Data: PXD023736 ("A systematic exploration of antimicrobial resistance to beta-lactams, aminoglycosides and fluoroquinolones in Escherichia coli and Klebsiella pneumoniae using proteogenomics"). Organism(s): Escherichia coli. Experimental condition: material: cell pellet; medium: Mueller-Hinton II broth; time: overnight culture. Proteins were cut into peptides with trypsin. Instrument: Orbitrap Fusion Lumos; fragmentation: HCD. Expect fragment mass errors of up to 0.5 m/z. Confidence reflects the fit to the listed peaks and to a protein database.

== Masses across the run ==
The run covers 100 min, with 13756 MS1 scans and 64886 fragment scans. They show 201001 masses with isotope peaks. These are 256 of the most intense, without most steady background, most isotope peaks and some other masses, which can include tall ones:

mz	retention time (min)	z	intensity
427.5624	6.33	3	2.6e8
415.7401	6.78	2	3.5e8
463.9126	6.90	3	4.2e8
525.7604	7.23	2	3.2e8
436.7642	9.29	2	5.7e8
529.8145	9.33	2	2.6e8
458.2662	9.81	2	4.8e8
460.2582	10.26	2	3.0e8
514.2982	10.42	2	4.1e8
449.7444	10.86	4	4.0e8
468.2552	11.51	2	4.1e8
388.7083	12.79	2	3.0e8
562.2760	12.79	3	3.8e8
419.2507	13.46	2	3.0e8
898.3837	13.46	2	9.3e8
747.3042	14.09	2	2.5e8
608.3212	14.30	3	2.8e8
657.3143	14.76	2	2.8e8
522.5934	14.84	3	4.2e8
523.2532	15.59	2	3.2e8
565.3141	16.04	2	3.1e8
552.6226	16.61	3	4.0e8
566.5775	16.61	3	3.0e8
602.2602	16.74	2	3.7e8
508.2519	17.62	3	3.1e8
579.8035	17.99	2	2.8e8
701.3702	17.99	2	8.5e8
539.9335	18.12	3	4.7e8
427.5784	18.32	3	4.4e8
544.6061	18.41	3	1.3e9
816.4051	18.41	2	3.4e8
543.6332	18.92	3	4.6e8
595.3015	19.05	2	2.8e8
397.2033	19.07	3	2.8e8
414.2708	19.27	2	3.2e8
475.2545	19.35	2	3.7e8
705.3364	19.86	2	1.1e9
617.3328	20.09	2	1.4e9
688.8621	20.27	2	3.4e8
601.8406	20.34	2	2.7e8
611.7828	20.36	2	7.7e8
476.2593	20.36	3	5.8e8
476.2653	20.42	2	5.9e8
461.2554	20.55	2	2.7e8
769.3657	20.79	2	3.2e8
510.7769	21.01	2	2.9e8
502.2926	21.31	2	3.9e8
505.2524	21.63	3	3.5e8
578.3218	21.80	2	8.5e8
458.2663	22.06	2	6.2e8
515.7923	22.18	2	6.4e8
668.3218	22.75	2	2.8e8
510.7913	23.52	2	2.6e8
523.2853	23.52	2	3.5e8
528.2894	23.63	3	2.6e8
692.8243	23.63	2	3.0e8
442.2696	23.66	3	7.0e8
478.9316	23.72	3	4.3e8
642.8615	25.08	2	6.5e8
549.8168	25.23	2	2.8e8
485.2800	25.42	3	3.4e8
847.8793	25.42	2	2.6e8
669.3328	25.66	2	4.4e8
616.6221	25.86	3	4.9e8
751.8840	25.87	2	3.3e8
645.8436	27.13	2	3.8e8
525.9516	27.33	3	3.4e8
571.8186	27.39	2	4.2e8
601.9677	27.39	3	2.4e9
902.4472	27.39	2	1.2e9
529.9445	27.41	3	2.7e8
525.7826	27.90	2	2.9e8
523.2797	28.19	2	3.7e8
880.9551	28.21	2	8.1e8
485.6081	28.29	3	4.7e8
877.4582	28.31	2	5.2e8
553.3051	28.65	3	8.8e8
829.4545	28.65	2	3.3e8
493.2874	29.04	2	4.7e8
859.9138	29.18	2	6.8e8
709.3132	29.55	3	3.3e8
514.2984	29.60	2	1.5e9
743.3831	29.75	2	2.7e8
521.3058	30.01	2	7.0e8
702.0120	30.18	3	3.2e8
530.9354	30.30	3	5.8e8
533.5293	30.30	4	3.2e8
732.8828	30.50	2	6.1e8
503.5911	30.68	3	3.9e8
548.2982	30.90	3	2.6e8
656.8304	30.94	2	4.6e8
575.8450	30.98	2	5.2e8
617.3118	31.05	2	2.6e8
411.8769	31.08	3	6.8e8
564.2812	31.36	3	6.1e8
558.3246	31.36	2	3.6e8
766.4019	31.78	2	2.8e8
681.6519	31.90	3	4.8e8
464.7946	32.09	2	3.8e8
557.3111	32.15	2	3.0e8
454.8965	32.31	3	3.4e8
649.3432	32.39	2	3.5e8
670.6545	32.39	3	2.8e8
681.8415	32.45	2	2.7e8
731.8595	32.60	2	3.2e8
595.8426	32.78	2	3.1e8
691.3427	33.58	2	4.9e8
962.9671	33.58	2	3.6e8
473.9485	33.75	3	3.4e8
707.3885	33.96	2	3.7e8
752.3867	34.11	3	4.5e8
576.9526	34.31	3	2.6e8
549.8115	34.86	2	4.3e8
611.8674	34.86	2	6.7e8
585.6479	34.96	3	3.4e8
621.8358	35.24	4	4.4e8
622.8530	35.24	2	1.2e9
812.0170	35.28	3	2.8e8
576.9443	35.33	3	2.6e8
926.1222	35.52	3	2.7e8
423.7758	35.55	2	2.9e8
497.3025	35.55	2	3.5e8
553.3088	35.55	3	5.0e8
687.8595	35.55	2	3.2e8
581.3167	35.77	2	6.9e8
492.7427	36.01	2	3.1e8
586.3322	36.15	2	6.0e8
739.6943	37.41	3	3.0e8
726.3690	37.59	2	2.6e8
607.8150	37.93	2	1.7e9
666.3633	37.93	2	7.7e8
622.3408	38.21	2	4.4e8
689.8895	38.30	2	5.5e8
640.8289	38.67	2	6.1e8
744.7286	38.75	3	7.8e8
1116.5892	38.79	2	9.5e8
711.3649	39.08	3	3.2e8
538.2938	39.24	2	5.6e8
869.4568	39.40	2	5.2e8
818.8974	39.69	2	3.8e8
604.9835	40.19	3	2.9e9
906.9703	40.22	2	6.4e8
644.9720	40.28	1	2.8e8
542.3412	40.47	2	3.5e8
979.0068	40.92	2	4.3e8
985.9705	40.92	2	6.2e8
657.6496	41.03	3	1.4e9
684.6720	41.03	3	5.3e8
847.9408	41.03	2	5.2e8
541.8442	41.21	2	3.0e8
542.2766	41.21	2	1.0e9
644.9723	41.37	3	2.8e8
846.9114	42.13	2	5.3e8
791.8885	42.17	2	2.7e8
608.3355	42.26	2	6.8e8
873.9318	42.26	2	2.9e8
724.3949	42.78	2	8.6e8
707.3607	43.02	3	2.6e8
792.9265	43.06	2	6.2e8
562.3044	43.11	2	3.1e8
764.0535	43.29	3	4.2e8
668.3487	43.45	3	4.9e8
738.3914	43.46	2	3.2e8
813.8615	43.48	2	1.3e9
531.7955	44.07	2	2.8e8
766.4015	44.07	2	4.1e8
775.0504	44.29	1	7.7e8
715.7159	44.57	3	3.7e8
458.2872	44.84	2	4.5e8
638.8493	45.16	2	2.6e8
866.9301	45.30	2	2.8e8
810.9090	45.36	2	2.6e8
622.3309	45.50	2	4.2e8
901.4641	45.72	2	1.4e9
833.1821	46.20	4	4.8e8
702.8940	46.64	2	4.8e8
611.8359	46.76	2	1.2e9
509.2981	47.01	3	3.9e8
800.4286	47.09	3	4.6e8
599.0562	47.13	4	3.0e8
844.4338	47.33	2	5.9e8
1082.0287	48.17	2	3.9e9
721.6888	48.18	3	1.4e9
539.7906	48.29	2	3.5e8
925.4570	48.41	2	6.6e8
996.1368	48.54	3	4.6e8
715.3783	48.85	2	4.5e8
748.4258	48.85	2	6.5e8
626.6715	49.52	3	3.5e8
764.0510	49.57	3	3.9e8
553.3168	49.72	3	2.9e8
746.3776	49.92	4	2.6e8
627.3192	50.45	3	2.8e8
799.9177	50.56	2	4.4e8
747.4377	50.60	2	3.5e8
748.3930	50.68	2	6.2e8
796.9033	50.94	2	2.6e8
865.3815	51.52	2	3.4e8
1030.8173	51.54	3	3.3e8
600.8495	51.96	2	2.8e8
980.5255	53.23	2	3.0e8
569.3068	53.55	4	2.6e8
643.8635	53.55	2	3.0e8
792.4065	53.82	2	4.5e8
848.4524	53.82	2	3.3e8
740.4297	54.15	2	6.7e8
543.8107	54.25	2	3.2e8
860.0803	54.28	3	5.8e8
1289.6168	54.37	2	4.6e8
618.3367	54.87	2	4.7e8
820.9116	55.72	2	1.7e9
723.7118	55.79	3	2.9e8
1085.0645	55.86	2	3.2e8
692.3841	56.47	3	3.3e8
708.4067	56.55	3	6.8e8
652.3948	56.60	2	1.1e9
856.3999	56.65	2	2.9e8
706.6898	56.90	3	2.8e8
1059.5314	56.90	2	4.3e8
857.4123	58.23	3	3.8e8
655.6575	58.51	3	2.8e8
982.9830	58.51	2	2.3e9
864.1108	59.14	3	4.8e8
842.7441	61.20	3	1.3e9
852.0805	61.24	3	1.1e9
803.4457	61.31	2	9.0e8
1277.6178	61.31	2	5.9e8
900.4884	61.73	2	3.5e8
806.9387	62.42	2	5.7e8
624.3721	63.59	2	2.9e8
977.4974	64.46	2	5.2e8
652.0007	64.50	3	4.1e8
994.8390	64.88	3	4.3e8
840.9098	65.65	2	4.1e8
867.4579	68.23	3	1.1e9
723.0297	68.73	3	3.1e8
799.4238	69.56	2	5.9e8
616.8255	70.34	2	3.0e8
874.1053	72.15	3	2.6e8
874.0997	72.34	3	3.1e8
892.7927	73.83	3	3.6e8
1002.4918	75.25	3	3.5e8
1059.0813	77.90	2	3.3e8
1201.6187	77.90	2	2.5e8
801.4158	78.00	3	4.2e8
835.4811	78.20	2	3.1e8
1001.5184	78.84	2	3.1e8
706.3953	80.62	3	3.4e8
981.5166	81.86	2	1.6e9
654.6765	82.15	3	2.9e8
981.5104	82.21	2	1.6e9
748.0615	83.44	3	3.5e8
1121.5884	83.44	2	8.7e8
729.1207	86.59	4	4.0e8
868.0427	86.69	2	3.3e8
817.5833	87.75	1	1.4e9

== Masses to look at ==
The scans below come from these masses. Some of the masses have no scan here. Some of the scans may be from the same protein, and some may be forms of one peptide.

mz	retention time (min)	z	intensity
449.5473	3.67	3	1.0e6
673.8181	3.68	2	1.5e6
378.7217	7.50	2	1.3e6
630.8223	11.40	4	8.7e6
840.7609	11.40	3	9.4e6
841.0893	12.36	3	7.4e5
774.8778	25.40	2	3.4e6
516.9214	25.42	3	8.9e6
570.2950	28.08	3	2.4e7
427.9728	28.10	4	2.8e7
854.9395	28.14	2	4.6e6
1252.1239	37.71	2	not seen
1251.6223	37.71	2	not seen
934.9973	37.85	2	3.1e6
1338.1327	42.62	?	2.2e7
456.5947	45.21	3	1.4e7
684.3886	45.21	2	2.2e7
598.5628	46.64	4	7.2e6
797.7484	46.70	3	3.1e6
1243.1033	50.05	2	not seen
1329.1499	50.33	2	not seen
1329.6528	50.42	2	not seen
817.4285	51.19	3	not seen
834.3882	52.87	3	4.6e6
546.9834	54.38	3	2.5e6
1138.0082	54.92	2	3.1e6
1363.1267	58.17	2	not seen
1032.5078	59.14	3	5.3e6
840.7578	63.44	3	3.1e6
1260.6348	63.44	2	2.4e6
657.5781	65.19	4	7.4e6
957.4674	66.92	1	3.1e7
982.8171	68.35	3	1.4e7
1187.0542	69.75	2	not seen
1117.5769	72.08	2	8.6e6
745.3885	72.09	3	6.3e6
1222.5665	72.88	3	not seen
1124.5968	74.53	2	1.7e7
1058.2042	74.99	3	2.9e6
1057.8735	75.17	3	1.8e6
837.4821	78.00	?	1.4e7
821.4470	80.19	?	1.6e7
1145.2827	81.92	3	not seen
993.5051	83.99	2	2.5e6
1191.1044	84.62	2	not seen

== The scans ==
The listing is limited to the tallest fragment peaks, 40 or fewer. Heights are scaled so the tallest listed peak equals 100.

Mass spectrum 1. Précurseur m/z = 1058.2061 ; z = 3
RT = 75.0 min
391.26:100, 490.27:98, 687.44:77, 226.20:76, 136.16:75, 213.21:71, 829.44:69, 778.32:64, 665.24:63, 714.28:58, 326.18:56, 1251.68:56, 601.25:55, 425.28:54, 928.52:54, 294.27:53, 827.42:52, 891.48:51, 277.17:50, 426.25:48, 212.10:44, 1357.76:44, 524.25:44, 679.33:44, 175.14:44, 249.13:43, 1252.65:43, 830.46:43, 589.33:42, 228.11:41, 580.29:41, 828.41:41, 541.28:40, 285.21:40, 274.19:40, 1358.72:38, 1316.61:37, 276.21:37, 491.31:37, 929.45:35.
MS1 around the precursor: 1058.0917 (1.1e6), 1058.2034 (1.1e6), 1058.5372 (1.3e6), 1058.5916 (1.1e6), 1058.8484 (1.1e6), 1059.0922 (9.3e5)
Potential peptides:
* QGIELIQGYDASQLDPQPDLVIIGNAM[Oxidation]TR isolated at M+1 (70%)
* QGIELIQ[Deamidated]GYDASQLDPQPDLVIIGNAM[Oxidation]TR (5%)
* QGIELIQGYDASQ[Deamidated]LDPQPDLVIIGNAM[Oxidation]TR (5%)
The extra dalton could be deamidation or an isotope peak.
From: a variant or close relative of UDP-N-acetylmuramate--L-alanyl-gamma-D-glutamyl-meso-2,6-diaminoheptandioate ligase (mpl, P37773)
Peak labels under the best match: y1 (175.14) | y2 (276.21) | y3²⁺ (212.10) | y6 (665.24) | y7 (778.32) | y8 (891.48) | y24²⁺ (1316.61) | b5 (541.28) | immonium Y (136.16)

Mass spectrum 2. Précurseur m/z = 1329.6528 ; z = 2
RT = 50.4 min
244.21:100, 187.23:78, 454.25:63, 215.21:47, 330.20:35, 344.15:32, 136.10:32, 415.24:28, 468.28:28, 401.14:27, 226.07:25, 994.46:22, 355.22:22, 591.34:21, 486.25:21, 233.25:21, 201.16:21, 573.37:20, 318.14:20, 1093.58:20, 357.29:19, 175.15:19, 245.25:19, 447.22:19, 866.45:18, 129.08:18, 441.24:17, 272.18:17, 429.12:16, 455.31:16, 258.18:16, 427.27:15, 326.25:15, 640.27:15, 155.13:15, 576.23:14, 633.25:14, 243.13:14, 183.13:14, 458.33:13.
Potential peptides:
* TIEAAEGPYGEEGM[Oxidation]IVQQFHPLPK isolated at M+1 (90%)
From: Putative acid--amine ligase YgiC (ygiC, P0ADT7)
Peak labels: y2 (244.21) | y3 (357.29) | y4 (454.25) | y5 (591.34) | y7 (866.45) | y8 (994.46) | y9 (1093.58) | b2 (215.21) | b3 (344.15) | b4 (415.24) | b5 (486.25) | y1-H2O (129.08) | y2-H2O (226.07) | y5-H2O (573.37) | b3-H2O (326.25) | b5-H2O (468.28) | a2 (187.23) | a5 (458.33) | immonium Y (136.10) | y4 M+1 (455.31)

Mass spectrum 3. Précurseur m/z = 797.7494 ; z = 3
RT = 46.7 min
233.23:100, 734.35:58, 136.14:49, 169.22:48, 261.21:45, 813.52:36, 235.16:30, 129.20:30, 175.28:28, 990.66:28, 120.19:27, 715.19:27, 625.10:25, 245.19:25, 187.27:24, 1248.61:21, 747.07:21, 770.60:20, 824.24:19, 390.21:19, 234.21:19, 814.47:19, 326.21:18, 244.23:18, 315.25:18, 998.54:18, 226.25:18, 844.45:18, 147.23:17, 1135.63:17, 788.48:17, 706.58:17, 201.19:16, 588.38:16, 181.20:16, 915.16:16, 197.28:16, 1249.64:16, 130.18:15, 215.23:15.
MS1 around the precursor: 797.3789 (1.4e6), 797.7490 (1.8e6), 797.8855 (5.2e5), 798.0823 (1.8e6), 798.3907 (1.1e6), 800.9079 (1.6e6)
Potential peptides:
* M[Oxidation]IEFDNLTYLHGKPQGTGLLK (99%)
From: tRNA pseudouridine synthase D (truD, Q8X7Y6)
Peak labels: y1 (147.23) | y3²⁺ (187.27) | y6 (588.38) | y8 (813.52) | y10 (998.54) | y11 (1135.63) | y12 (1248.61) | y12²⁺ (625.10) | y13²⁺ (706.58) | b2 (261.21) | b3 (390.21) | y1-H2O (129.20) | a2 (233.23) | immonium F (120.19) | immonium Y (136.14) | y8 M+1 (814.47) | y12 M+1 (1249.64)

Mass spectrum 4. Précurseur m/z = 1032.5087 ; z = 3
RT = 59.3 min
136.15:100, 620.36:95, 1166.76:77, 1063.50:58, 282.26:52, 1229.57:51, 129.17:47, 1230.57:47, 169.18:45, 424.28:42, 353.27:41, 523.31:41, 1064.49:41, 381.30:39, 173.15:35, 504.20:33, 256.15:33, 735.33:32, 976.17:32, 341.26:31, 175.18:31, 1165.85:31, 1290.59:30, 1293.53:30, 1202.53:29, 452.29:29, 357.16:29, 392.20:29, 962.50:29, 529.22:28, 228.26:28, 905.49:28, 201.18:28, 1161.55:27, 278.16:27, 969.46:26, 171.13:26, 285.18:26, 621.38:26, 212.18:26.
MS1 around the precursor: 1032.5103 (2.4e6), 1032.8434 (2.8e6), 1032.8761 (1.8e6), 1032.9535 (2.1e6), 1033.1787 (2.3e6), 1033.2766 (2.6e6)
Potential peptides:
* ATGTSEM[Oxidation]APALVAAFGGKENITNLDAC[Carbamidomethyl]ITR (90%)
From: PTS system glucose-specific EIICB component (ptsG, P69788)
Peak labels: y1 (175.18) | y5 (620.36) | y6 (735.33) | y8 (962.50) | y9 (1063.50) | y11 (1290.59) | y18²⁺ (976.17) | y22²⁺ (1165.85) | b2 (173.15) | b3-H2O (212.18) | b6-H2O (529.22) | b25-H2O²⁺ (1229.57) | y28-H2O³⁺ or y28-NH3³⁺ (969.46) | y5 M+1 (621.38) | y9 M+1 (1064.49)

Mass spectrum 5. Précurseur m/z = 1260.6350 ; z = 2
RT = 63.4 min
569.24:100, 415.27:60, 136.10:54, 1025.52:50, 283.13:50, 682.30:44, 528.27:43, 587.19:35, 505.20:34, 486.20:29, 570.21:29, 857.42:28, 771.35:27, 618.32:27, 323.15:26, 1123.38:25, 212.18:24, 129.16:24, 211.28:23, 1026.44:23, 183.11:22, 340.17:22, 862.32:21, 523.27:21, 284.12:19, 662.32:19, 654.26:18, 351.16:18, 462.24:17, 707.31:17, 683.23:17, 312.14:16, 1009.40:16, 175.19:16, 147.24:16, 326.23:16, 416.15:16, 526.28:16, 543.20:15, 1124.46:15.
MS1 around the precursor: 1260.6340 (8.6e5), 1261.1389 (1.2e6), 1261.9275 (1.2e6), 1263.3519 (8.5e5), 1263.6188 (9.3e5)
Potential peptides:
* [Gln->pyro-Glu]-QVGM[Oxidation]ATLAVPIHNAEEAFNPNAVK (90%)
From: 3-deoxy-manno-octulosonate cytidylyltransferase (kdsB, P04951)
Peak labels: y1 (147.24) | y5 (528.27) | b4 (415.27) | b5 (486.20) | b6 (587.19) | b8 (771.35) | y1-H2O (129.16) | b6-H2O (569.24) | b7-H2O (682.30) | a2 (183.11) | b4 M+1 (416.15)

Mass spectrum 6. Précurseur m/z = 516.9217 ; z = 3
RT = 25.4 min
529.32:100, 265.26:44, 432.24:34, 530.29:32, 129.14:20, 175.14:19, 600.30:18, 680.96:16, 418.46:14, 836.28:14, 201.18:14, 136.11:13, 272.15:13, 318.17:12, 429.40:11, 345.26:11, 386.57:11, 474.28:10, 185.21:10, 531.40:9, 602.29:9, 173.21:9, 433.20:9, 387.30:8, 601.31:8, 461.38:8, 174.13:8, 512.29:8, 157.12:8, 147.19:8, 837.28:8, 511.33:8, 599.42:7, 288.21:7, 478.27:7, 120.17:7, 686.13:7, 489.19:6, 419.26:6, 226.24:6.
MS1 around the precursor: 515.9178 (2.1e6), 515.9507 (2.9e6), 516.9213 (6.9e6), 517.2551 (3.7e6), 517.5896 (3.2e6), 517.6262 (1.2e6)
Potential peptides:
* M[Oxidation]GIC[Carbamidomethyl]KDDLAPSLGR (99%)
From: UDP-N-acetylmuramate--L-alanyl-gamma-D-glutamyl-meso-2,6-diaminoheptandioate ligase (mpl, P37773)
Peak labels: y1 (175.14) | y3 (345.26) | y3²⁺ (173.21) | y4 (432.24) | y5 (529.32) | y5²⁺ (265.26) | y6 (600.30) | b3 (318.17) | b4 (478.27) | b7 (836.28) | y1-H2O (157.12) | y5-NH3 (512.29) | a1 (120.17) | y4 M+1 (433.20) | y5 M+1 (530.29) | y6 M+1 (601.31) | b7 M+1 (837.28)

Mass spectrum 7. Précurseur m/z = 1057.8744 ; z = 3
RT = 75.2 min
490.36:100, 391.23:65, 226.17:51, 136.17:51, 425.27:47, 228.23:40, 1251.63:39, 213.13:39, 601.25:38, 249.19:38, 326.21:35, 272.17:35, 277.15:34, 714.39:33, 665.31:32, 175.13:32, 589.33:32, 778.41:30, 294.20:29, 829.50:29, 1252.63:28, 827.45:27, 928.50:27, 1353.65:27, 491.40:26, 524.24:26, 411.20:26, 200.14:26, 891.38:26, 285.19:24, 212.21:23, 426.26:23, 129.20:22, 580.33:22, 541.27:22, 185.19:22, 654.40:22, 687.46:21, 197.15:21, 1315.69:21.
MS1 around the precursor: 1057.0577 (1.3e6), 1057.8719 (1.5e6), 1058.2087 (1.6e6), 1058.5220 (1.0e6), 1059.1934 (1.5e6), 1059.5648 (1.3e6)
Potential peptides:
* QGIELIQGYDASQLDPQPDLVIIGNAM[Oxidation]TR (90%)
From: a variant or close relative of UDP-N-acetylmuramate--L-alanyl-gamma-D-glutamyl-meso-2,6-diaminoheptandioate ligase (mpl, P37773)
Peak labels: y1 (175.13) | y3²⁺ (212.21) | y6 (665.31) | y7 (778.41) | y8 (891.38) | y12 (1315.69) | b5 (541.27) | b6 (654.40) | b4-NH3 (411.20) | b5-NH3 (524.24) | immonium Y (136.17)

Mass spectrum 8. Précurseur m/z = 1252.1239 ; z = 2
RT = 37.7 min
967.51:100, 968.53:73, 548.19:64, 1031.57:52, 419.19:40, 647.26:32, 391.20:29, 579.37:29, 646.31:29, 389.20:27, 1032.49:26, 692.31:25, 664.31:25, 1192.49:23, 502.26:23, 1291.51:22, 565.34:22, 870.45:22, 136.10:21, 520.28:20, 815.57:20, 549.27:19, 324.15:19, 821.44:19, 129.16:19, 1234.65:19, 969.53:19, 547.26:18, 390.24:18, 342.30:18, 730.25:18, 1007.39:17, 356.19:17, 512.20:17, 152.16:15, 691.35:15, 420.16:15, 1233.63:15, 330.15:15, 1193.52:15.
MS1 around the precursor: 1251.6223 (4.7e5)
Potential peptides:
* QLGHEVTGSDANVYPPM[Oxidation]STLLEK isolated at M+1 (80%)
* QLGHEVTGSDAN[Deamidated]VYPPM[Oxidation]STLLEK (10%)
The extra dalton could be deamidation or an isotope peak.
From: UDP-N-acetylmuramate--L-alanyl-gamma-D-glutamyl-meso-2,6-diaminoheptandioate ligase (mpl, P37773)
Peak labels under the best match: y3 (389.20) | y4 (502.26) | y9 (1031.57) | b5 (565.34) | b6 (664.31) | y1-H2O (129.16) | b4-NH3 (419.19) | b5-H2O (547.26) | b6-H2O (646.31) | b10-NH3 (1007.39) | b12-NH3 (1192.49) | b13-NH3 (1291.51) | b5-NH3 or b11²⁺ (548.19) | b6-NH3 or y11²⁺ (647.26) | immonium Y (136.10) | b4-NH3 M+1 (420.16) | y9 M+1 (1032.49) | b12-NH3 M+1 (1193.52)

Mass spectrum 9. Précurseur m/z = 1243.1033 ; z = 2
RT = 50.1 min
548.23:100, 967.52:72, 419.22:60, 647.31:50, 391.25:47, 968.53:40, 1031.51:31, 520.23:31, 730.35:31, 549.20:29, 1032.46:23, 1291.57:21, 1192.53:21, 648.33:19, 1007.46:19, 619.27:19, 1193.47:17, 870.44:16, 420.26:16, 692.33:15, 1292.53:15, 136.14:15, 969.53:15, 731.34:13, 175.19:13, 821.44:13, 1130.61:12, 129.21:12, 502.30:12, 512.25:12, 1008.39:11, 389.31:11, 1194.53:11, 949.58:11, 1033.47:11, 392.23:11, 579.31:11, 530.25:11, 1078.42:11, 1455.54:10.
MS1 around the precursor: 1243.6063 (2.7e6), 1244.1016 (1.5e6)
Potential peptides:
* [Gln->pyro-Glu]-QLGHEVTGSDANVYPPM[Oxidation]STLLEK (99%)
From: UDP-N-acetylmuramate--L-alanyl-gamma-D-glutamyl-meso-2,6-diaminoheptandioate ligase (mpl, P37773)
Peak labels: y3 (389.31) | y4 (502.30) | y9 (1031.51) | b4 (419.22) | b5 (548.23) | b6 (647.31) | b10 (1007.46) | b11 (1078.42) | b12 (1192.53) | b13 (1291.57) | b5-H2O (530.25) | b7-H2O (730.35) | a4 (391.25) | a5 (520.23) | a6 (619.27) | immonium Y (136.14) | b4 M+1 (420.26) | b5 M+1 (549.20) | b6 M+1 (648.33) | b10 M+1 (1008.39) | y9 M+1 (1032.46) | b12 M+1 (1193.47) | b13 M+1 (1292.53)

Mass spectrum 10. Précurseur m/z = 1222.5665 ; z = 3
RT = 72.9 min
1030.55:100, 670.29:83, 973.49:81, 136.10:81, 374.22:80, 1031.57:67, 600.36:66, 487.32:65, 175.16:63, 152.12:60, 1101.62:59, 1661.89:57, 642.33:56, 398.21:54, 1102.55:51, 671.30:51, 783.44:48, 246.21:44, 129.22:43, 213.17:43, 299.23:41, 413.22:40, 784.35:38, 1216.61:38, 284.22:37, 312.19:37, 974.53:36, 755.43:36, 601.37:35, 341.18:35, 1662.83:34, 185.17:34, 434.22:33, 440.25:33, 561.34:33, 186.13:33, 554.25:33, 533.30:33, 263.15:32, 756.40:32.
Potential peptides:
* GAGIYVLDNSGSQNTDSPDANVC[Carbamidomethyl]NDAGPFELLQAR (90%)
From: Uxu operon transcriptional regulator (uxuR, P39161)
Peak labels: y1 (175.16) | y2 (246.21) | y3 (374.22) | y4 (487.32) | y5 (600.36) | y8 (973.49) | y9 (1030.55) | y10 (1101.62) | y11 (1216.61) | b2 (129.22) | b4 (299.23) | b6 (561.34) | immonium Y (136.10) | y8 M+1 (974.53) | y9 M+1 (1031.57) | y10 M+1 (1102.55)

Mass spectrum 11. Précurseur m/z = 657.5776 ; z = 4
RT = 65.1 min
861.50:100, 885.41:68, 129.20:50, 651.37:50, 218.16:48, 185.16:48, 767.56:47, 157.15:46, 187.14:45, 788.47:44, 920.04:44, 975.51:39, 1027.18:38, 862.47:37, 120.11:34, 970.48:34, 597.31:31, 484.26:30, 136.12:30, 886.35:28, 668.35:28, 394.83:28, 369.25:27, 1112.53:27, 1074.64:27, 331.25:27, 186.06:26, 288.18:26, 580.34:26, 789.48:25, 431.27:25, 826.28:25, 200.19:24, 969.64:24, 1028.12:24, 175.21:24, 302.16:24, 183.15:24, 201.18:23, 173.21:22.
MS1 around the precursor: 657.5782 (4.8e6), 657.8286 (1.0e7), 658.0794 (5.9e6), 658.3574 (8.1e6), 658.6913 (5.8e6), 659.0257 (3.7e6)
Potential peptides:
* IAENFDVW[Trp->Kynurenin]DFRLDKDELGEIAK (40%)
From: Methylglyoxal reductase DkgA (dkgA, Q46857), if the peptide is right
Peak labels: y2 (218.16) | y3 (331.25) | y13²⁺ (767.56) | y15²⁺ (920.04) | y16²⁺ (969.64) | y17²⁺ (1027.18) | b2 (185.16) | b5²⁺ (288.18) | y1-H2O (129.20) | y2-H2O (200.19) | a2 (157.15) | immonium F (120.11)

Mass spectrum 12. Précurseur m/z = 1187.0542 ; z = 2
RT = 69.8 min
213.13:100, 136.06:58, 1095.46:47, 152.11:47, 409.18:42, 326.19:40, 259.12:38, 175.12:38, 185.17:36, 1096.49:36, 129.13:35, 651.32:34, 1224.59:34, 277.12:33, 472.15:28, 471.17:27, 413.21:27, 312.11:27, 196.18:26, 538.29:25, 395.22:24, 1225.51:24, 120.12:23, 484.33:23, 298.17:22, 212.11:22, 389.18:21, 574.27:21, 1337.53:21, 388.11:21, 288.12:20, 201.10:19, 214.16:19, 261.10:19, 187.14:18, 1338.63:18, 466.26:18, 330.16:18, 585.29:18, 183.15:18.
Potential peptides:
* EM[Oxidation]PDLSAFQLEGC[Carbamidomethyl]QVLEYAR isolated at M+1 (90%)
From: tRNA pseudouridine synthase D (truD, Q8X7Y6)
Peak labels: y1 (175.12) | y3 (409.18) | y4 (538.29) | y5 (651.32) | y9 (1095.46) | y10 (1224.59) | y11 (1337.53) | b2 (277.12) | b2-H2O (259.12) | b4-H2O (471.17) | b4-NH3 (472.15) | a5 (574.27) | immonium F (120.12) | immonium Y (136.06) | y9 M+1 (1096.49) | y10 M+1 (1225.51) | y11 M+1 (1338.63)

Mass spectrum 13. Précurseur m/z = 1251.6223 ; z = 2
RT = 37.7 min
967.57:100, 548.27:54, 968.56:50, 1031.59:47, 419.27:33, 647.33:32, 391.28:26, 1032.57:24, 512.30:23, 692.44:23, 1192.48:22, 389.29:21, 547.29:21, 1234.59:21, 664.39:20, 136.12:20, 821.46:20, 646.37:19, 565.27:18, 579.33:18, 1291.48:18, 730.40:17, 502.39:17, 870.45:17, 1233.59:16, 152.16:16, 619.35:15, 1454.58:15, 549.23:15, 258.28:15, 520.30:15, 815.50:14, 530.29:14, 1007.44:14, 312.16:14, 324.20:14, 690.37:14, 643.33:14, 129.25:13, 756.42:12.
Against scan 9, the neutral mass is about 17.04 Da heavier. Shared peaks include scan 9's y3, y4 and y9. Moved by the same mass: scan 9's b5 to 565.27, b6 to 664.39.
Potential peptides:
* QLGHEVTGSDANVYPPM[Oxidation]STLLEK (90%)
From: UDP-N-acetylmuramate--L-alanyl-gamma-D-glutamyl-meso-2,6-diaminoheptandioate ligase (mpl, P37773)
Peak labels: y3 (389.29) | y4 (502.39) | y6 (690.37) | y9 (1031.59) | b5 (565.27) | b6 (664.39) | y2-H2O (258.28) | b4-NH3 (419.27) | b5-H2O (547.29) | b6-H2O (646.37) | b10-NH3 (1007.44) | b12-NH3 (1192.48) | b5-NH3 or b11²⁺ (548.27) | b6-NH3 or y11²⁺ (647.33) | immonium Y (136.12) | y9 M+1 (1032.57)

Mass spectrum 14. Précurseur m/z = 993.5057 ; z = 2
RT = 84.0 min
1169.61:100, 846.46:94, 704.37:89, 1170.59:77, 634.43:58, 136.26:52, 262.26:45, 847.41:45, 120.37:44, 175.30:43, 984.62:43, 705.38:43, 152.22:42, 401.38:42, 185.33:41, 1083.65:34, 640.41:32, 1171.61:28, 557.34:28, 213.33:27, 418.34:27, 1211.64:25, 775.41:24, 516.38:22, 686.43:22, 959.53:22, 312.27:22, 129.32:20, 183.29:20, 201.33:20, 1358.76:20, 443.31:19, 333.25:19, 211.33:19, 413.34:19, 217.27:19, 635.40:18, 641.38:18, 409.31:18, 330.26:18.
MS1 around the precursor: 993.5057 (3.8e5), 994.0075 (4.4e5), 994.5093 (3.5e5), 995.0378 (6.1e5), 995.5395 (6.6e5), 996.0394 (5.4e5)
Potential peptides:
* [Gln->pyro-Glu]-QLAFNM[Oxidation]LPLLPDSEGSVR (99%)
From: USG-1 protein (usg, P08390)
Peak labels: y1 (175.30) | y4 (418.34) | y6 (634.43) | y8 (846.46) | y9 (959.53) | y11 (1169.61) | b4 (443.31) | b5 (557.34) | b6 (704.37) | b6-H2O (686.43) | parent-H2O²⁺ (984.62) | y6 M+1 (635.40) | b6 M+1 (705.38) | y8 M+1 (847.41) | y11 M+1 (1170.59)

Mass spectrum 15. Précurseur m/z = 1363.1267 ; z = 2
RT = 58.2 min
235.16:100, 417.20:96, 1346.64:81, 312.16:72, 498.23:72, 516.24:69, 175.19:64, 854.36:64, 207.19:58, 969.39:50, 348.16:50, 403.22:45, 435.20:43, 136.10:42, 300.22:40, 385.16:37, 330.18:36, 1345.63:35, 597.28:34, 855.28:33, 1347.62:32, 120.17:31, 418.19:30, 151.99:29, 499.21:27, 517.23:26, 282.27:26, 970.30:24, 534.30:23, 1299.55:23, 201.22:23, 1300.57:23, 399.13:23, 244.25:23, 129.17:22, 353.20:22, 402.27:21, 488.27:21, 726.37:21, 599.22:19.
Potential peptides:
* SFISVIAGGFGTDGSSTGDDQEVGEHR (90%)
From: NAD(P) transhydrogenase subunit beta (pntB, P0AB69)
Peak labels: y1 (175.19) | y2 (312.16) | y4 (498.23) | y5 (597.28) | y6 (726.37) | y7 (854.36) | y8 (969.39) | b2 (235.16) | b3 (348.16) | b4 (435.20) | b5 (534.30) | b3-H2O (330.18) | b4-H2O (417.20) | b5-H2O (516.24) | a2 (207.19) | immonium F (120.17) | b4-H2O M+1 (418.19) | y4 M+1 (499.21) | b5-H2O M+1 (517.23) | y7 M+1 (855.28) | y8 M+1 (970.30)

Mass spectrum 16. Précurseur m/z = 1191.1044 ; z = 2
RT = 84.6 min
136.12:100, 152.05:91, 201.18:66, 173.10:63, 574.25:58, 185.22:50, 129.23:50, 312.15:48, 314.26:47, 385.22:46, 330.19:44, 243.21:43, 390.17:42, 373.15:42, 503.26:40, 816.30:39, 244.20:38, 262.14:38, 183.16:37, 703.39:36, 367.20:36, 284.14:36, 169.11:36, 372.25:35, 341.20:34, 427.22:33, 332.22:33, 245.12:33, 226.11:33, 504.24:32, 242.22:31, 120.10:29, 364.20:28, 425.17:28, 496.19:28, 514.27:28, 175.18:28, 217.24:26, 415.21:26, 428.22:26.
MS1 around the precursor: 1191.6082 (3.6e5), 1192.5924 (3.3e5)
Potential peptides:
* TVTTFSELELDESLLEALQDK (90%)
From: ATP-dependent RNA helicase SrmB (srmB, P21507)
Peak labels: y2 (262.14) | y3 (390.17) | y4 (503.26) | y5 (574.25) | y6 (703.39) | y7 (816.30) | b2 (201.18) | b3-H2O (284.14) | b4-H2O (385.22) | a2 (173.10) | immonium F (120.10)

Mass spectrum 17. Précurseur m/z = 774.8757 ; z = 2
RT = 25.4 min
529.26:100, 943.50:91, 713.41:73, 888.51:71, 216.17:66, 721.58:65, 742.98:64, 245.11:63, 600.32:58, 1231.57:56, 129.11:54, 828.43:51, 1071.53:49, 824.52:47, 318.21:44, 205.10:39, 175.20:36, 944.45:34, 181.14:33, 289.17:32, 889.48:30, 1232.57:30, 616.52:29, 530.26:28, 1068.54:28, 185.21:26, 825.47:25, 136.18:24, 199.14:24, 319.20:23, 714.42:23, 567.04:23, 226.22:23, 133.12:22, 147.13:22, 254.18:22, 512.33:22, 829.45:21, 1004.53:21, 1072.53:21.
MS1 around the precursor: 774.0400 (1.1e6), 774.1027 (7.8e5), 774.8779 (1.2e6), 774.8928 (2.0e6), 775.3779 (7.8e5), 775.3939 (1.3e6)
Same neutral mass as scan 6, at another charge and at about the same time. The peaks in common include that scan's b3, y1, y5 and y6.
Potential peptides:
* M[Oxidation]GIC[Carbamidomethyl]KDDLAPSLGR (99%)
From: UDP-N-acetylmuramate--L-alanyl-gamma-D-glutamyl-meso-2,6-diaminoheptandioate ligase (mpl, P37773)
Peak labels: y1 (175.20) | y5 (529.26) | y6 (600.32) | y7 (713.41) | y8 (828.43) | y9 (943.50) | y10 (1071.53) | y11 (1231.57) | y11²⁺ (616.52) | b2 (205.10) | b3 (318.21) | y5-NH3 (512.33) | y5 M+1 (530.26) | y7 M+1 (714.42) | y8 M+1 (829.45) | y9 M+1 (944.45) | y10 M+1 (1072.53) | y11 M+1 (1232.57)

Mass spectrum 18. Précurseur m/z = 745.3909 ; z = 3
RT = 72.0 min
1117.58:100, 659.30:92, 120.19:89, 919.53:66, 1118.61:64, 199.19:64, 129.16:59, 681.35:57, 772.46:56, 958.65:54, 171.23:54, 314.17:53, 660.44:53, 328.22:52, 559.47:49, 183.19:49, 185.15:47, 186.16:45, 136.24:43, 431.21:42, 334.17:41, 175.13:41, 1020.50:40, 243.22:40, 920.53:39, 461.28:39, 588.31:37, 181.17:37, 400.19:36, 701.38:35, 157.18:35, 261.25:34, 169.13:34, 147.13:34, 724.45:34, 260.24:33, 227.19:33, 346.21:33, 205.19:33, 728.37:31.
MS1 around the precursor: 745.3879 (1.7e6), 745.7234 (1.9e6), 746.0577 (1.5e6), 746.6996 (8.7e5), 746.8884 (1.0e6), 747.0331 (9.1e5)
Potential peptides:
* ANQFLGM[Oxidation]EPLPTFIANDVIK (99%)
From: NADPH:quinone oxidoreductase MdaB (mdaB, P0AEY7)
Peak labels: y1 (147.13) | y2 (260.24) | y5 (588.31) | y6 (659.30) | y7 (772.46) | y8 (919.53) | y9 (1020.50) | b3 (314.17) | b4 (461.28) | y1-H2O (129.16) | y10²⁺ or b10²⁺ (559.47) | b10 or y10 (1117.58) | immonium F (120.19) | y8 M+1 (920.53)

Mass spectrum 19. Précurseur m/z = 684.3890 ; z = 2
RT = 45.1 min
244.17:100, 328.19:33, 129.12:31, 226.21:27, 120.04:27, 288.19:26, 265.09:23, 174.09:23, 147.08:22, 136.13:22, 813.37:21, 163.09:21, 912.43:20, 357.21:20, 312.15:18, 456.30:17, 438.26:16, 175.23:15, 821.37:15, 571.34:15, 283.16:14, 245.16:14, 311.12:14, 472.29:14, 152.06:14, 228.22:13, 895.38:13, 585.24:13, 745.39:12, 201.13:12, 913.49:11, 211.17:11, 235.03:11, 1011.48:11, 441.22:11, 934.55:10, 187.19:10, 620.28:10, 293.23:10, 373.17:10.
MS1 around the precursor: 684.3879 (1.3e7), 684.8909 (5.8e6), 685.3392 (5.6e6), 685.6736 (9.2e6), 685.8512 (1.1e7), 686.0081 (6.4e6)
Potential peptides:
* W[Trp->Kynurenin]HLDSGLVVIPK (85%)
From: Methylglyoxal reductase DkgA (dkgA, Q46857)
Peak labels: y1 (147.08) | y2 (244.17) | y3 (357.21) | y4 (456.30) | b2 (328.19) | b3 (441.22) | b7 (813.37) | b8 (912.43) | b9 (1011.48) | y1-H2O (129.12) | y2-H2O (226.21) | y4-H2O (438.26) | a1 (163.09) | b8 M+1 (913.49)

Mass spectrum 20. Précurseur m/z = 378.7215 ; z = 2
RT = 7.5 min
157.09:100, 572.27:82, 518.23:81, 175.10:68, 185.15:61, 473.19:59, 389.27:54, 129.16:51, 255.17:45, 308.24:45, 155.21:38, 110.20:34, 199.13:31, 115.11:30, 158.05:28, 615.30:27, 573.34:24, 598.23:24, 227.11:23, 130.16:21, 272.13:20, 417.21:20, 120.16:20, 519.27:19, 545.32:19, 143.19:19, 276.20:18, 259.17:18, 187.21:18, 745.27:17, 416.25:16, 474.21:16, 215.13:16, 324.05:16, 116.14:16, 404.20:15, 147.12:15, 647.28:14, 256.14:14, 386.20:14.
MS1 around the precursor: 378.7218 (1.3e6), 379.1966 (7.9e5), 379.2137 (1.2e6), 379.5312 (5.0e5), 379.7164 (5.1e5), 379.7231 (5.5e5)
Potential peptides:
* ALVSNPR (99%)
From: ATP-binding protein Uup (uup, P43672)
Peak labels: y1 (175.10) | y2 (272.13) | y3 (386.20) | y4 (473.19) | y5 (572.27) | b2 (185.15) | a2 or y1-H2O (157.09) | y4 M+1 (474.21) | y5 M+1 (573.34)

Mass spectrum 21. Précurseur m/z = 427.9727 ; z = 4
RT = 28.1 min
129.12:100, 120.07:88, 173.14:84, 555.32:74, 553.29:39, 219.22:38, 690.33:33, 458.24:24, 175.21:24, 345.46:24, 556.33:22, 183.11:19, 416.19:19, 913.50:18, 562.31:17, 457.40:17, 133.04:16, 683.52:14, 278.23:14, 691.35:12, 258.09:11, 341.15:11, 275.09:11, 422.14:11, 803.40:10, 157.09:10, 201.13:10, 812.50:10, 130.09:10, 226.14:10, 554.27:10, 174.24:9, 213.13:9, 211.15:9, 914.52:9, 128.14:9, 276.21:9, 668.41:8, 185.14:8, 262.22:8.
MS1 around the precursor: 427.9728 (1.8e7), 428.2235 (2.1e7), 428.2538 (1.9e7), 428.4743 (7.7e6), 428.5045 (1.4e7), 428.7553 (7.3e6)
Potential peptides:
* SIGVC[Carbamidomethyl]NFQIHHLQR (99%)
From: Methylglyoxal reductase DkgA (dkgA, Q46857)
Peak labels: y1 (175.21) | y3 (416.19) | y4 (553.29) | y5 (690.33) | y6 (803.40) | b2 (201.13) | b3 (258.09) | y1-H2O (157.09) | b2-H2O (183.11) | a2 (173.14) | immonium F (120.07) | y4 M+1 (554.27) | y5 M+1 (691.35)

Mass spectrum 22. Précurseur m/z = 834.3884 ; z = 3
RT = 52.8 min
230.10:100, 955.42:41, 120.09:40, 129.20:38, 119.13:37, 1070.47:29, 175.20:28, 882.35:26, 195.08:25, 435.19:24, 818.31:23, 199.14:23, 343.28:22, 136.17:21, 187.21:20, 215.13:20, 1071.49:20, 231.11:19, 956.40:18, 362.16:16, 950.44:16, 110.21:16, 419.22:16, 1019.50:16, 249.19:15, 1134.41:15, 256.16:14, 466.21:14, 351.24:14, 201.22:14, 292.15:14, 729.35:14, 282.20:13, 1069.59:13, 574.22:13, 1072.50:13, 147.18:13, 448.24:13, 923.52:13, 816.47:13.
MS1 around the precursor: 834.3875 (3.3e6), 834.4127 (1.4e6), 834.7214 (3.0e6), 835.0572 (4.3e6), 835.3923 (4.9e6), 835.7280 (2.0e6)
Potential peptides:
* VTNKKGNTSLYDHNDNTSDYSK (60%)
From: Protease 7 (ompT, P58603), if the peptide is right
Peak labels: y1 (147.18) | y3²⁺ (199.14) | b2 (201.22) | b9²⁺ (466.21) | b20²⁺ (1134.41) | y1-H2O (129.20) | immonium H (110.21) | immonium Y (136.17)

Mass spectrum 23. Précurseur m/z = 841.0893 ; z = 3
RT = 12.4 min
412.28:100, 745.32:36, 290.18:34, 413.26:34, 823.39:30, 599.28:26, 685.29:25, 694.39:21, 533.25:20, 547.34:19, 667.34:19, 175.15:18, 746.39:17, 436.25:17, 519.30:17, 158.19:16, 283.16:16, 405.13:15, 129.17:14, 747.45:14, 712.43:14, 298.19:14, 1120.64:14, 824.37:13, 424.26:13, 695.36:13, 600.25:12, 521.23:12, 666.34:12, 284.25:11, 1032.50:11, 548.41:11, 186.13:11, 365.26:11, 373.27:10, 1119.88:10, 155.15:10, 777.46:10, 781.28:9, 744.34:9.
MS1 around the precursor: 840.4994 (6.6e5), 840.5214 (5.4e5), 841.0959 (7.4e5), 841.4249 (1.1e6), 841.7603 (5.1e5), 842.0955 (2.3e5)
Potential peptides:
* NAPPPTKPVETQTQSTVPDKN[Deamidated]DR (90%)
From: LPS-assembly lipoprotein LptM (lptM, P0ADN8)
Peak labels: y1 (175.15) | y2 (290.18) | y3 (405.13) | y4 (533.25) | y6 (745.32) | y6²⁺ (373.27) | y9 (1032.50) | y20²⁺ (1119.88) | b2 (186.13) | b3 (283.16) | a2 or y1-NH3 (158.19) | y6 M+1 (746.39)

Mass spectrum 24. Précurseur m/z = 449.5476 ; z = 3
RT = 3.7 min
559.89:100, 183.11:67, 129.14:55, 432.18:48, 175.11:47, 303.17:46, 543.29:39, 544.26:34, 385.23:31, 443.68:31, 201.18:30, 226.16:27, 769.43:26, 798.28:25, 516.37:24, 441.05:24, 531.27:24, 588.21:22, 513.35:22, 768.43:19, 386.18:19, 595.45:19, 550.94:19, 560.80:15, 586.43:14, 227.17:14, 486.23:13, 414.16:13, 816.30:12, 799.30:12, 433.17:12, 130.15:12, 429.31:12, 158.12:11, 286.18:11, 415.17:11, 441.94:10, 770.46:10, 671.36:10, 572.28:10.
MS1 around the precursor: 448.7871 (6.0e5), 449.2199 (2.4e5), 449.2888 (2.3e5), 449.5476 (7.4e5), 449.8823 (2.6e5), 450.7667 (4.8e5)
Potential peptides:
* EVSNRDDVEQR (99%)
From: tRNA pseudouridine synthase D (truD, Q8X7Y6)
Peak labels: y1 (175.11) | y2 (303.17) | y3 (432.18) | y4 (531.27) | y8²⁺ (516.37) | y9²⁺ (559.89) | b7 (816.30) | y1-NH3 (158.12) | y2-NH3 (286.18) | y3-H2O (414.16) | y9-H2O²⁺ (550.94) | a2 (201.18) | parent-H2O³⁺ (443.68) | y3 M+1 (433.17)

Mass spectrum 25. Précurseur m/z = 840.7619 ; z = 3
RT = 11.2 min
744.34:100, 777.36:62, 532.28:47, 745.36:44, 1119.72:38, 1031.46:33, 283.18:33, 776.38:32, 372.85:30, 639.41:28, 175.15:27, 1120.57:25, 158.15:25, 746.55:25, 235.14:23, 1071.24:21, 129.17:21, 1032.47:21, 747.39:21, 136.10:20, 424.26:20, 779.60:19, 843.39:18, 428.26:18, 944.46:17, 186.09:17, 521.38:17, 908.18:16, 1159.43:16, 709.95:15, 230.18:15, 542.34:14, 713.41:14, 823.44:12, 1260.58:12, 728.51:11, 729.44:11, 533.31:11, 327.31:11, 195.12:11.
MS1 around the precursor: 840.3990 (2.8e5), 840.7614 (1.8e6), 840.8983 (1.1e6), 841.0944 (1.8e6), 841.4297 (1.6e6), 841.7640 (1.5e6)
Relative to scan 23, this peptide measures about 0.98 Da lighter. Recurring here: that scan's b2, b3, y1, y6²⁺ and y20²⁺.
Potential peptides:
* NAPPPTKPVETQTQSTVPDKNDR (99%)
From: LPS-assembly lipoprotein LptM (lptM, P0ADN8)
Peak labels: y1 (175.15) | y4 (532.28) | y6 (744.34) | y6²⁺ (372.85) | y7 (843.39) | y8 (944.46) | y9 (1031.46) | y16²⁺ (908.18) | y19²⁺ (1071.24) | y20²⁺ (1119.72) | b2 (186.09) | b3 (283.18) | a2 or y1-NH3 (158.15) | y11 or b12 (1260.58) | y4 M+1 (533.31) | y9 M+1 (1032.47)

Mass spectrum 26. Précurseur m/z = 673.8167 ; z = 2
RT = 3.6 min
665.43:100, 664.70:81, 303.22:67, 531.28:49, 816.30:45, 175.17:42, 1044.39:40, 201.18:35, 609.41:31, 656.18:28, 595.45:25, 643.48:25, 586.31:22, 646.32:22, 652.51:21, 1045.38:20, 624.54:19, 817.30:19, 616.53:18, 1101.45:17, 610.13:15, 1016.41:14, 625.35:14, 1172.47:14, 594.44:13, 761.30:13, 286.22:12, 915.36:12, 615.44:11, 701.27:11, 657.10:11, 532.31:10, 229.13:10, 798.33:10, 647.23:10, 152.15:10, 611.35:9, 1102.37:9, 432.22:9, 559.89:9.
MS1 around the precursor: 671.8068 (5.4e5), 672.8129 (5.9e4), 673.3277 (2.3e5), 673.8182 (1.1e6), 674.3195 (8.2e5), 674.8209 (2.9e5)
The same neutral mass as scan 24, in a different charge state and at about the same time. Shared peaks include that scan's b7, y1, y2, y3, y4 and y9²⁺.
Potential peptides:
* EVSNRDDVEQR (99%)
From: tRNA pseudouridine synthase D (truD, Q8X7Y6)
Peak labels: y1 (175.17) | y2 (303.22) | y3 (432.22) | y4 (531.28) | y5 (646.32) | y6 (761.30) | y9²⁺ (559.89) | y10²⁺ (609.41) | b2 (229.13) | b5 (586.31) | b6 (701.27) | b7 (816.30) | b8 (915.36) | b9 (1044.39) | b10 (1172.47) | y2-NH3 (286.22) | y9-NH3 (1101.45) | b7-H2O (798.33) | a2 (201.18) | a9 (1016.41) | parent-H2O²⁺ (664.70) | y4 M+1 (532.31) | y5 M+1 (647.23) | b7 M+1 (817.30) | b9 M+1 (1045.38) | y9-NH3 M+1 (1102.37)

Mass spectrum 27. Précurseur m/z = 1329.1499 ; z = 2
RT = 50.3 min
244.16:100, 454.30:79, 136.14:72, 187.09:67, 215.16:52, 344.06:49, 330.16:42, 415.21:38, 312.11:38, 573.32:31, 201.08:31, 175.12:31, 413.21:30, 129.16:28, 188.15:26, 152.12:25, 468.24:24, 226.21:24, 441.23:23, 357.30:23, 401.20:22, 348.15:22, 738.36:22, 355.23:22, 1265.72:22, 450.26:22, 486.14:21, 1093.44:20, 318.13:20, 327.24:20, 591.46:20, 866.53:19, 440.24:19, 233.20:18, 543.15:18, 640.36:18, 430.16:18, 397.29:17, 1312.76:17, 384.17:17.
Potential peptides:
* TIEAAEGPYGEEGM[Oxidation]IVQQFHPLPK (90%)
From: Putative acid--amine ligase YgiC (ygiC, P0ADT7)
Peak labels: y2 (244.16) | y3 (357.30) | y4 (454.30) | y5 (591.46) | y6 (738.36) | y7 (866.53) | b2 (215.16) | b3 (344.06) | b4 (415.21) | b5 (486.14) | y1-H2O (129.16) | y2-H2O (226.21) | y5-H2O (573.32) | b4-H2O (397.29) | b5-H2O (468.24) | a2 (187.09) | immonium Y (136.14)

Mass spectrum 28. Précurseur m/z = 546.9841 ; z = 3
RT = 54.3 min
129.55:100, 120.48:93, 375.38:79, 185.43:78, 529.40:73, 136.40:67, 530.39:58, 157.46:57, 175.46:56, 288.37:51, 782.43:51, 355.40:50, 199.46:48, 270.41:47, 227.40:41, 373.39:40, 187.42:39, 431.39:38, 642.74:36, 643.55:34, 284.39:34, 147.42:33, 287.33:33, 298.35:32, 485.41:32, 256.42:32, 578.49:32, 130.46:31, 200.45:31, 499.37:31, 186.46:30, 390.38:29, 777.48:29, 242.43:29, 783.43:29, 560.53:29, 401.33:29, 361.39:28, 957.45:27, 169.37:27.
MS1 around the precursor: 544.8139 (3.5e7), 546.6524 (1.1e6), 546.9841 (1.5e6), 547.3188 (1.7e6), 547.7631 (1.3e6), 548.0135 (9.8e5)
Potential peptides:
* IKLPEYLGFFAGKR (99%)
From: PTS system glucose-specific EIICB component (ptsG, P69788)
Peak labels: y1 (175.46) | y4 (431.39) | y5 (578.49) | y7 (782.43) | b2 (242.43) | b3 (355.40) | y5-H2O (560.53) | b3-H2O²⁺ (169.37) | immonium F (120.48) | immonium Y (136.40) | y7 M+1 (783.43)

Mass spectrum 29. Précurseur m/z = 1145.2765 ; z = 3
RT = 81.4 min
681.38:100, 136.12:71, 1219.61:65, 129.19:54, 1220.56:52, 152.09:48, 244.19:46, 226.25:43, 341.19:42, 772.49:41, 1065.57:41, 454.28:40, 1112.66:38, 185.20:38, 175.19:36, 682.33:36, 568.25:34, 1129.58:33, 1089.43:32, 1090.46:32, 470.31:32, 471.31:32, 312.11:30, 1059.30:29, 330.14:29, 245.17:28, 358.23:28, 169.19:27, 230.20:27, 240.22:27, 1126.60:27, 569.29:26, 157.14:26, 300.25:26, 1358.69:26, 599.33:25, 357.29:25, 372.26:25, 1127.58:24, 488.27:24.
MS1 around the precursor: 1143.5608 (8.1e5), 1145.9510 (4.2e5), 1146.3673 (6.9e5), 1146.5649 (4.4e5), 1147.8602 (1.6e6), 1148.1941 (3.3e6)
Potential peptides: unknown

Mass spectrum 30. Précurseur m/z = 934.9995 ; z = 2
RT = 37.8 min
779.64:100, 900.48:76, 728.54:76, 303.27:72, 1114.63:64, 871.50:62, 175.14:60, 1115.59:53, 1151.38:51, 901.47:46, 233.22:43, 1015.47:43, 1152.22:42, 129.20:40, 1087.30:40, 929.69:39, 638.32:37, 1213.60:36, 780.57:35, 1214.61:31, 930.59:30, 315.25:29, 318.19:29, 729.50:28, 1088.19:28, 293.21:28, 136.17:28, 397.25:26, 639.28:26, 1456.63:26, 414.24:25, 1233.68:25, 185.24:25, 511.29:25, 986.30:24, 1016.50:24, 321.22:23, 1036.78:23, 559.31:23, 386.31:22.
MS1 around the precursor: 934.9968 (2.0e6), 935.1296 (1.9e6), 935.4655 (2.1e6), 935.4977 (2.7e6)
Potential peptides:
* KADVNQVVDGDALQLAGR (99%)
From: tRNA pseudouridine synthase D (truD, Q8X7Y6)
Peak labels: y1 (175.14) | y3 (303.27) | y7 (728.54) | y9 (900.48) | y10 (1015.47) | y11 (1114.63) | y12 (1213.60) | b3 (315.25) | b4 (414.24) | b4-NH3 (397.25) | b5-NH3 (511.29) | b6-H2O (638.32) | a4 (386.31) | y7 M+1 (729.50) | y9 M+1 (901.47) | y10 M+1 (1016.50) | y11 M+1 (1115.59) | y12 M+1 (1214.61)

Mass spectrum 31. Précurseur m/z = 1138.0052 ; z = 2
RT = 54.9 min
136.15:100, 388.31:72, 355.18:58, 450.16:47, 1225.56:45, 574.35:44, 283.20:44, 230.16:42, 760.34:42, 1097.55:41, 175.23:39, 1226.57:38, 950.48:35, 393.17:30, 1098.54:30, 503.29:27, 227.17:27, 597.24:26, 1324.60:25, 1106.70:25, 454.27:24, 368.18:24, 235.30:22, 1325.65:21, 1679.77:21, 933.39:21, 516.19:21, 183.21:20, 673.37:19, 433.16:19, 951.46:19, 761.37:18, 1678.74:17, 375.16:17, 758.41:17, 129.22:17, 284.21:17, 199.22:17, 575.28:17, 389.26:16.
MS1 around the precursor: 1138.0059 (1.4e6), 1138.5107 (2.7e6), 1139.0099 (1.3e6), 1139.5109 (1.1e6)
Potential peptides:
* NDYGM[Oxidation]PEQVQFW[Trp->Kynurenin]SVADNVR (90%)
From: USG-1 protein (usg, P08390)
Peak labels: y1 (175.23) | y3 (388.31) | y4 (503.29) | y5 (574.35) | y6 (673.37) | y7 (760.34) | y8 (950.48) | y9 (1097.55) | y10 (1225.56) | y11 (1324.60) | y14 (1678.74) | b2 (230.16) | b3 (393.17) | b4 (450.16) | b5 (597.24) | b3-H2O (375.16) | b4-NH3 (433.16) | b8-H2O (933.39) | immonium Y (136.15) | y3 M+1 (389.26) | y5 M+1 (575.28) | y7 M+1 (761.37) | y9 M+1 (1098.54) | y10 M+1 (1226.57) | y14 M+1 (1679.77)

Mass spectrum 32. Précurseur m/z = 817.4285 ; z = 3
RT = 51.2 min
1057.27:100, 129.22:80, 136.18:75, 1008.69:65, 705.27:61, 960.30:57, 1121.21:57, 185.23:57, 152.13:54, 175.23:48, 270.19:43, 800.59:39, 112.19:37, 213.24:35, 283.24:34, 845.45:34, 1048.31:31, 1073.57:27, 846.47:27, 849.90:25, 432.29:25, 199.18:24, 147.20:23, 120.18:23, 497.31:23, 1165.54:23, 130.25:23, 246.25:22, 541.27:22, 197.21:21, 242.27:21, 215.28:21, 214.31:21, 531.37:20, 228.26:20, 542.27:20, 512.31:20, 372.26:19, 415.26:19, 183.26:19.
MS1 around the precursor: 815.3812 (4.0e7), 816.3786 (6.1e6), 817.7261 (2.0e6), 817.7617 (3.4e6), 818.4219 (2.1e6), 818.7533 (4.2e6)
Potential peptides:
* KLTTDASEW[Trp->Kynurenin]EVLLDGEKVGEVK (40%)
From: UDP-N-acetylmuramate--L-alanyl-gamma-D-glutamyl-meso-2,6-diaminoheptandioate ligase (mpl, P37773), if the peptide is right
Peak labels: y1 (147.20) | y2 (246.25) | y4 (432.29) | y5 (531.37) | y8 (845.45) | y10 (1073.57) | b2 (242.27) | b10 (1165.54) | y2-H2O (228.26) | y4-NH3 (415.26) | b5-H2O (541.27) | b17²⁺ or y9 (960.30)

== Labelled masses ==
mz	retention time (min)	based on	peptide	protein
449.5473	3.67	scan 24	EVSNRDDVEQR	truD
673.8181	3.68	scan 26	EVSNRDDVEQR	truD
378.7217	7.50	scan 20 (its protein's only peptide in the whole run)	ALVSNPR	uup (rests on one peptide)
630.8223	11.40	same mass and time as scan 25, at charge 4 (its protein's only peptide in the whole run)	NAPPPTKPVETQTQSTVPDKNDR	lptM (rests on one peptide)
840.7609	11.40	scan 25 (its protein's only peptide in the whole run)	NAPPPTKPVETQTQSTVPDKNDR	lptM (rests on one peptide)
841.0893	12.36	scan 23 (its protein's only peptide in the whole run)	NAPPPTKPVETQTQSTVPDKN[Deamidated]DR	lptM (rests on one peptide)
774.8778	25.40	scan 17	M[Oxidation]GIC[Carbamidomethyl]KDDLAPSLGR	mpl
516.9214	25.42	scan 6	M[Oxidation]GIC[Carbamidomethyl]KDDLAPSLGR	mpl
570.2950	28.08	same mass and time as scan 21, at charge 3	SIGVC[Carbamidomethyl]NFQIHHLQR	dkgA
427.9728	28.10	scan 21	SIGVC[Carbamidomethyl]NFQIHHLQR	dkgA
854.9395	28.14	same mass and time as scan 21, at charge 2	SIGVC[Carbamidomethyl]NFQIHHLQR	dkgA
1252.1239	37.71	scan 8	QLGHEVTGSDANVYPPM[Oxidation]STLLEK isolated at M+1 (uncertain)	mpl
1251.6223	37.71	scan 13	QLGHEVTGSDANVYPPM[Oxidation]STLLEK	mpl
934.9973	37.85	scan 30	KADVNQVVDGDALQLAGR	truD
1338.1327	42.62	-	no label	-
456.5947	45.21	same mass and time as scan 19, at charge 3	W[Trp->Kynurenin]HLDSGLVVIPK	dkgA
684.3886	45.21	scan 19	W[Trp->Kynurenin]HLDSGLVVIPK	dkgA
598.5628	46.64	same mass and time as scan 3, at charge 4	M[Oxidation]IEFDNLTYLHGKPQGTGLLK	truD
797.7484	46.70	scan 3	M[Oxidation]IEFDNLTYLHGKPQGTGLLK	truD
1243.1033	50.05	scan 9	[Gln->pyro-Glu]-QLGHEVTGSDANVYPPM[Oxidation]STLLEK	mpl
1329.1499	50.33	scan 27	TIEAAEGPYGEEGM[Oxidation]IVQQFHPLPK	ygiC
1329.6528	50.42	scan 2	TIEAAEGPYGEEGM[Oxidation]IVQQFHPLPK isolated at M+1	ygiC
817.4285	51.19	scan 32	KLTTDASEW[Trp->Kynurenin]EVLLDGEKVGEVK (only a guess)	mpl, if the peptide is right
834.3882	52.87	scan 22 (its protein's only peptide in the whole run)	VTNKKGNTSLYDHNDNTSDYSK (uncertain)	ompT, if the peptide is right (rests on one peptide)
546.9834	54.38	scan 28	IKLPEYLGFFAGKR	ptsG
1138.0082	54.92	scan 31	NDYGM[Oxidation]PEQVQFW[Trp->Kynurenin]SVADNVR	usg
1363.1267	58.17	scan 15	SFISVIAGGFGTDGSSTGDDQEVGEHR	pntB
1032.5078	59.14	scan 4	ATGTSEM[Oxidation]APALVAAFGGKENITNLDAC[Carbamidomethyl]ITR	ptsG
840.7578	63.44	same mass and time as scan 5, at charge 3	[Gln->pyro-Glu]-QVGM[Oxidation]ATLAVPIHNAEEAFNPNAVK	kdsB
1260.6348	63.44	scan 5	[Gln->pyro-Glu]-QVGM[Oxidation]ATLAVPIHNAEEAFNPNAVK	kdsB
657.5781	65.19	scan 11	IAENFDVW[Trp->Kynurenin]DFRLDKDELGEIAK (only a guess)	dkgA, if the peptide is right
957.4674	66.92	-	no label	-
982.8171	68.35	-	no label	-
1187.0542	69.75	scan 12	EM[Oxidation]PDLSAFQLEGC[Carbamidomethyl]QVLEYAR isolated at M+1	truD
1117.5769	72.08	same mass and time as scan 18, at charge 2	ANQFLGM[Oxidation]EPLPTFIANDVIK	mdaB
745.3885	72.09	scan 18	ANQFLGM[Oxidation]EPLPTFIANDVIK	mdaB
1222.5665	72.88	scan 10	GAGIYVLDNSGSQNTDSPDANVC[Carbamidomethyl]NDAGPFELLQAR	uxuR
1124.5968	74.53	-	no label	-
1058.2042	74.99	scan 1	QGIELIQGYDASQLDPQPDLVIIGNAM[Oxidation]TR isolated at M+1 (uncertain)	a variant or close relative of mpl
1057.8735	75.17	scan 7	QGIELIQGYDASQLDPQPDLVIIGNAM[Oxidation]TR	a variant or close relative of mpl
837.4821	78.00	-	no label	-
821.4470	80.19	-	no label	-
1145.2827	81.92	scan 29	no label	-
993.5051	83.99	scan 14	[Gln->pyro-Glu]-QLAFNM[Oxidation]LPLLPDSEGSVR	usg
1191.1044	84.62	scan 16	TVTTFSELELDESLLEALQDK	srmB

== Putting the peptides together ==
- Scans 1, 6, 7, 8, 9, 13 and 17: 3 peptides of UDP-N-acetylmuramate--L-alanyl-gamma-D-glutamyl-meso-2,6-diaminoheptandioate ligase (mpl, P37773) or of its close relatives. Scan 32 may belong here too.
- Scans 3, 12, 24, 26 and 30: 4 peptides of tRNA pseudouridine synthase D (truD, Q8X7Y6). These scans cover residues 1-21, 97-116, 137-147 and 213-230 of its 349 residues.
- Scans 4 and 28: 2 peptides of PTS system glucose-specific EIICB component (ptsG, P69788). These scans cover residues 138-151 and 395-424 of its 477 residues.
- Scans 14 and 31: 2 peptides of USG-1 protein (usg, P08390). These scans cover residues 194-211 and 299-317 of its 337 residues.
- Scans 19 and 21: 2 peptides of Methylglyoxal reductase DkgA (dkgA, Q46857). These scans cover residues 134-147 and 220-231 of its 275 residues. Scan 11 may belong here too.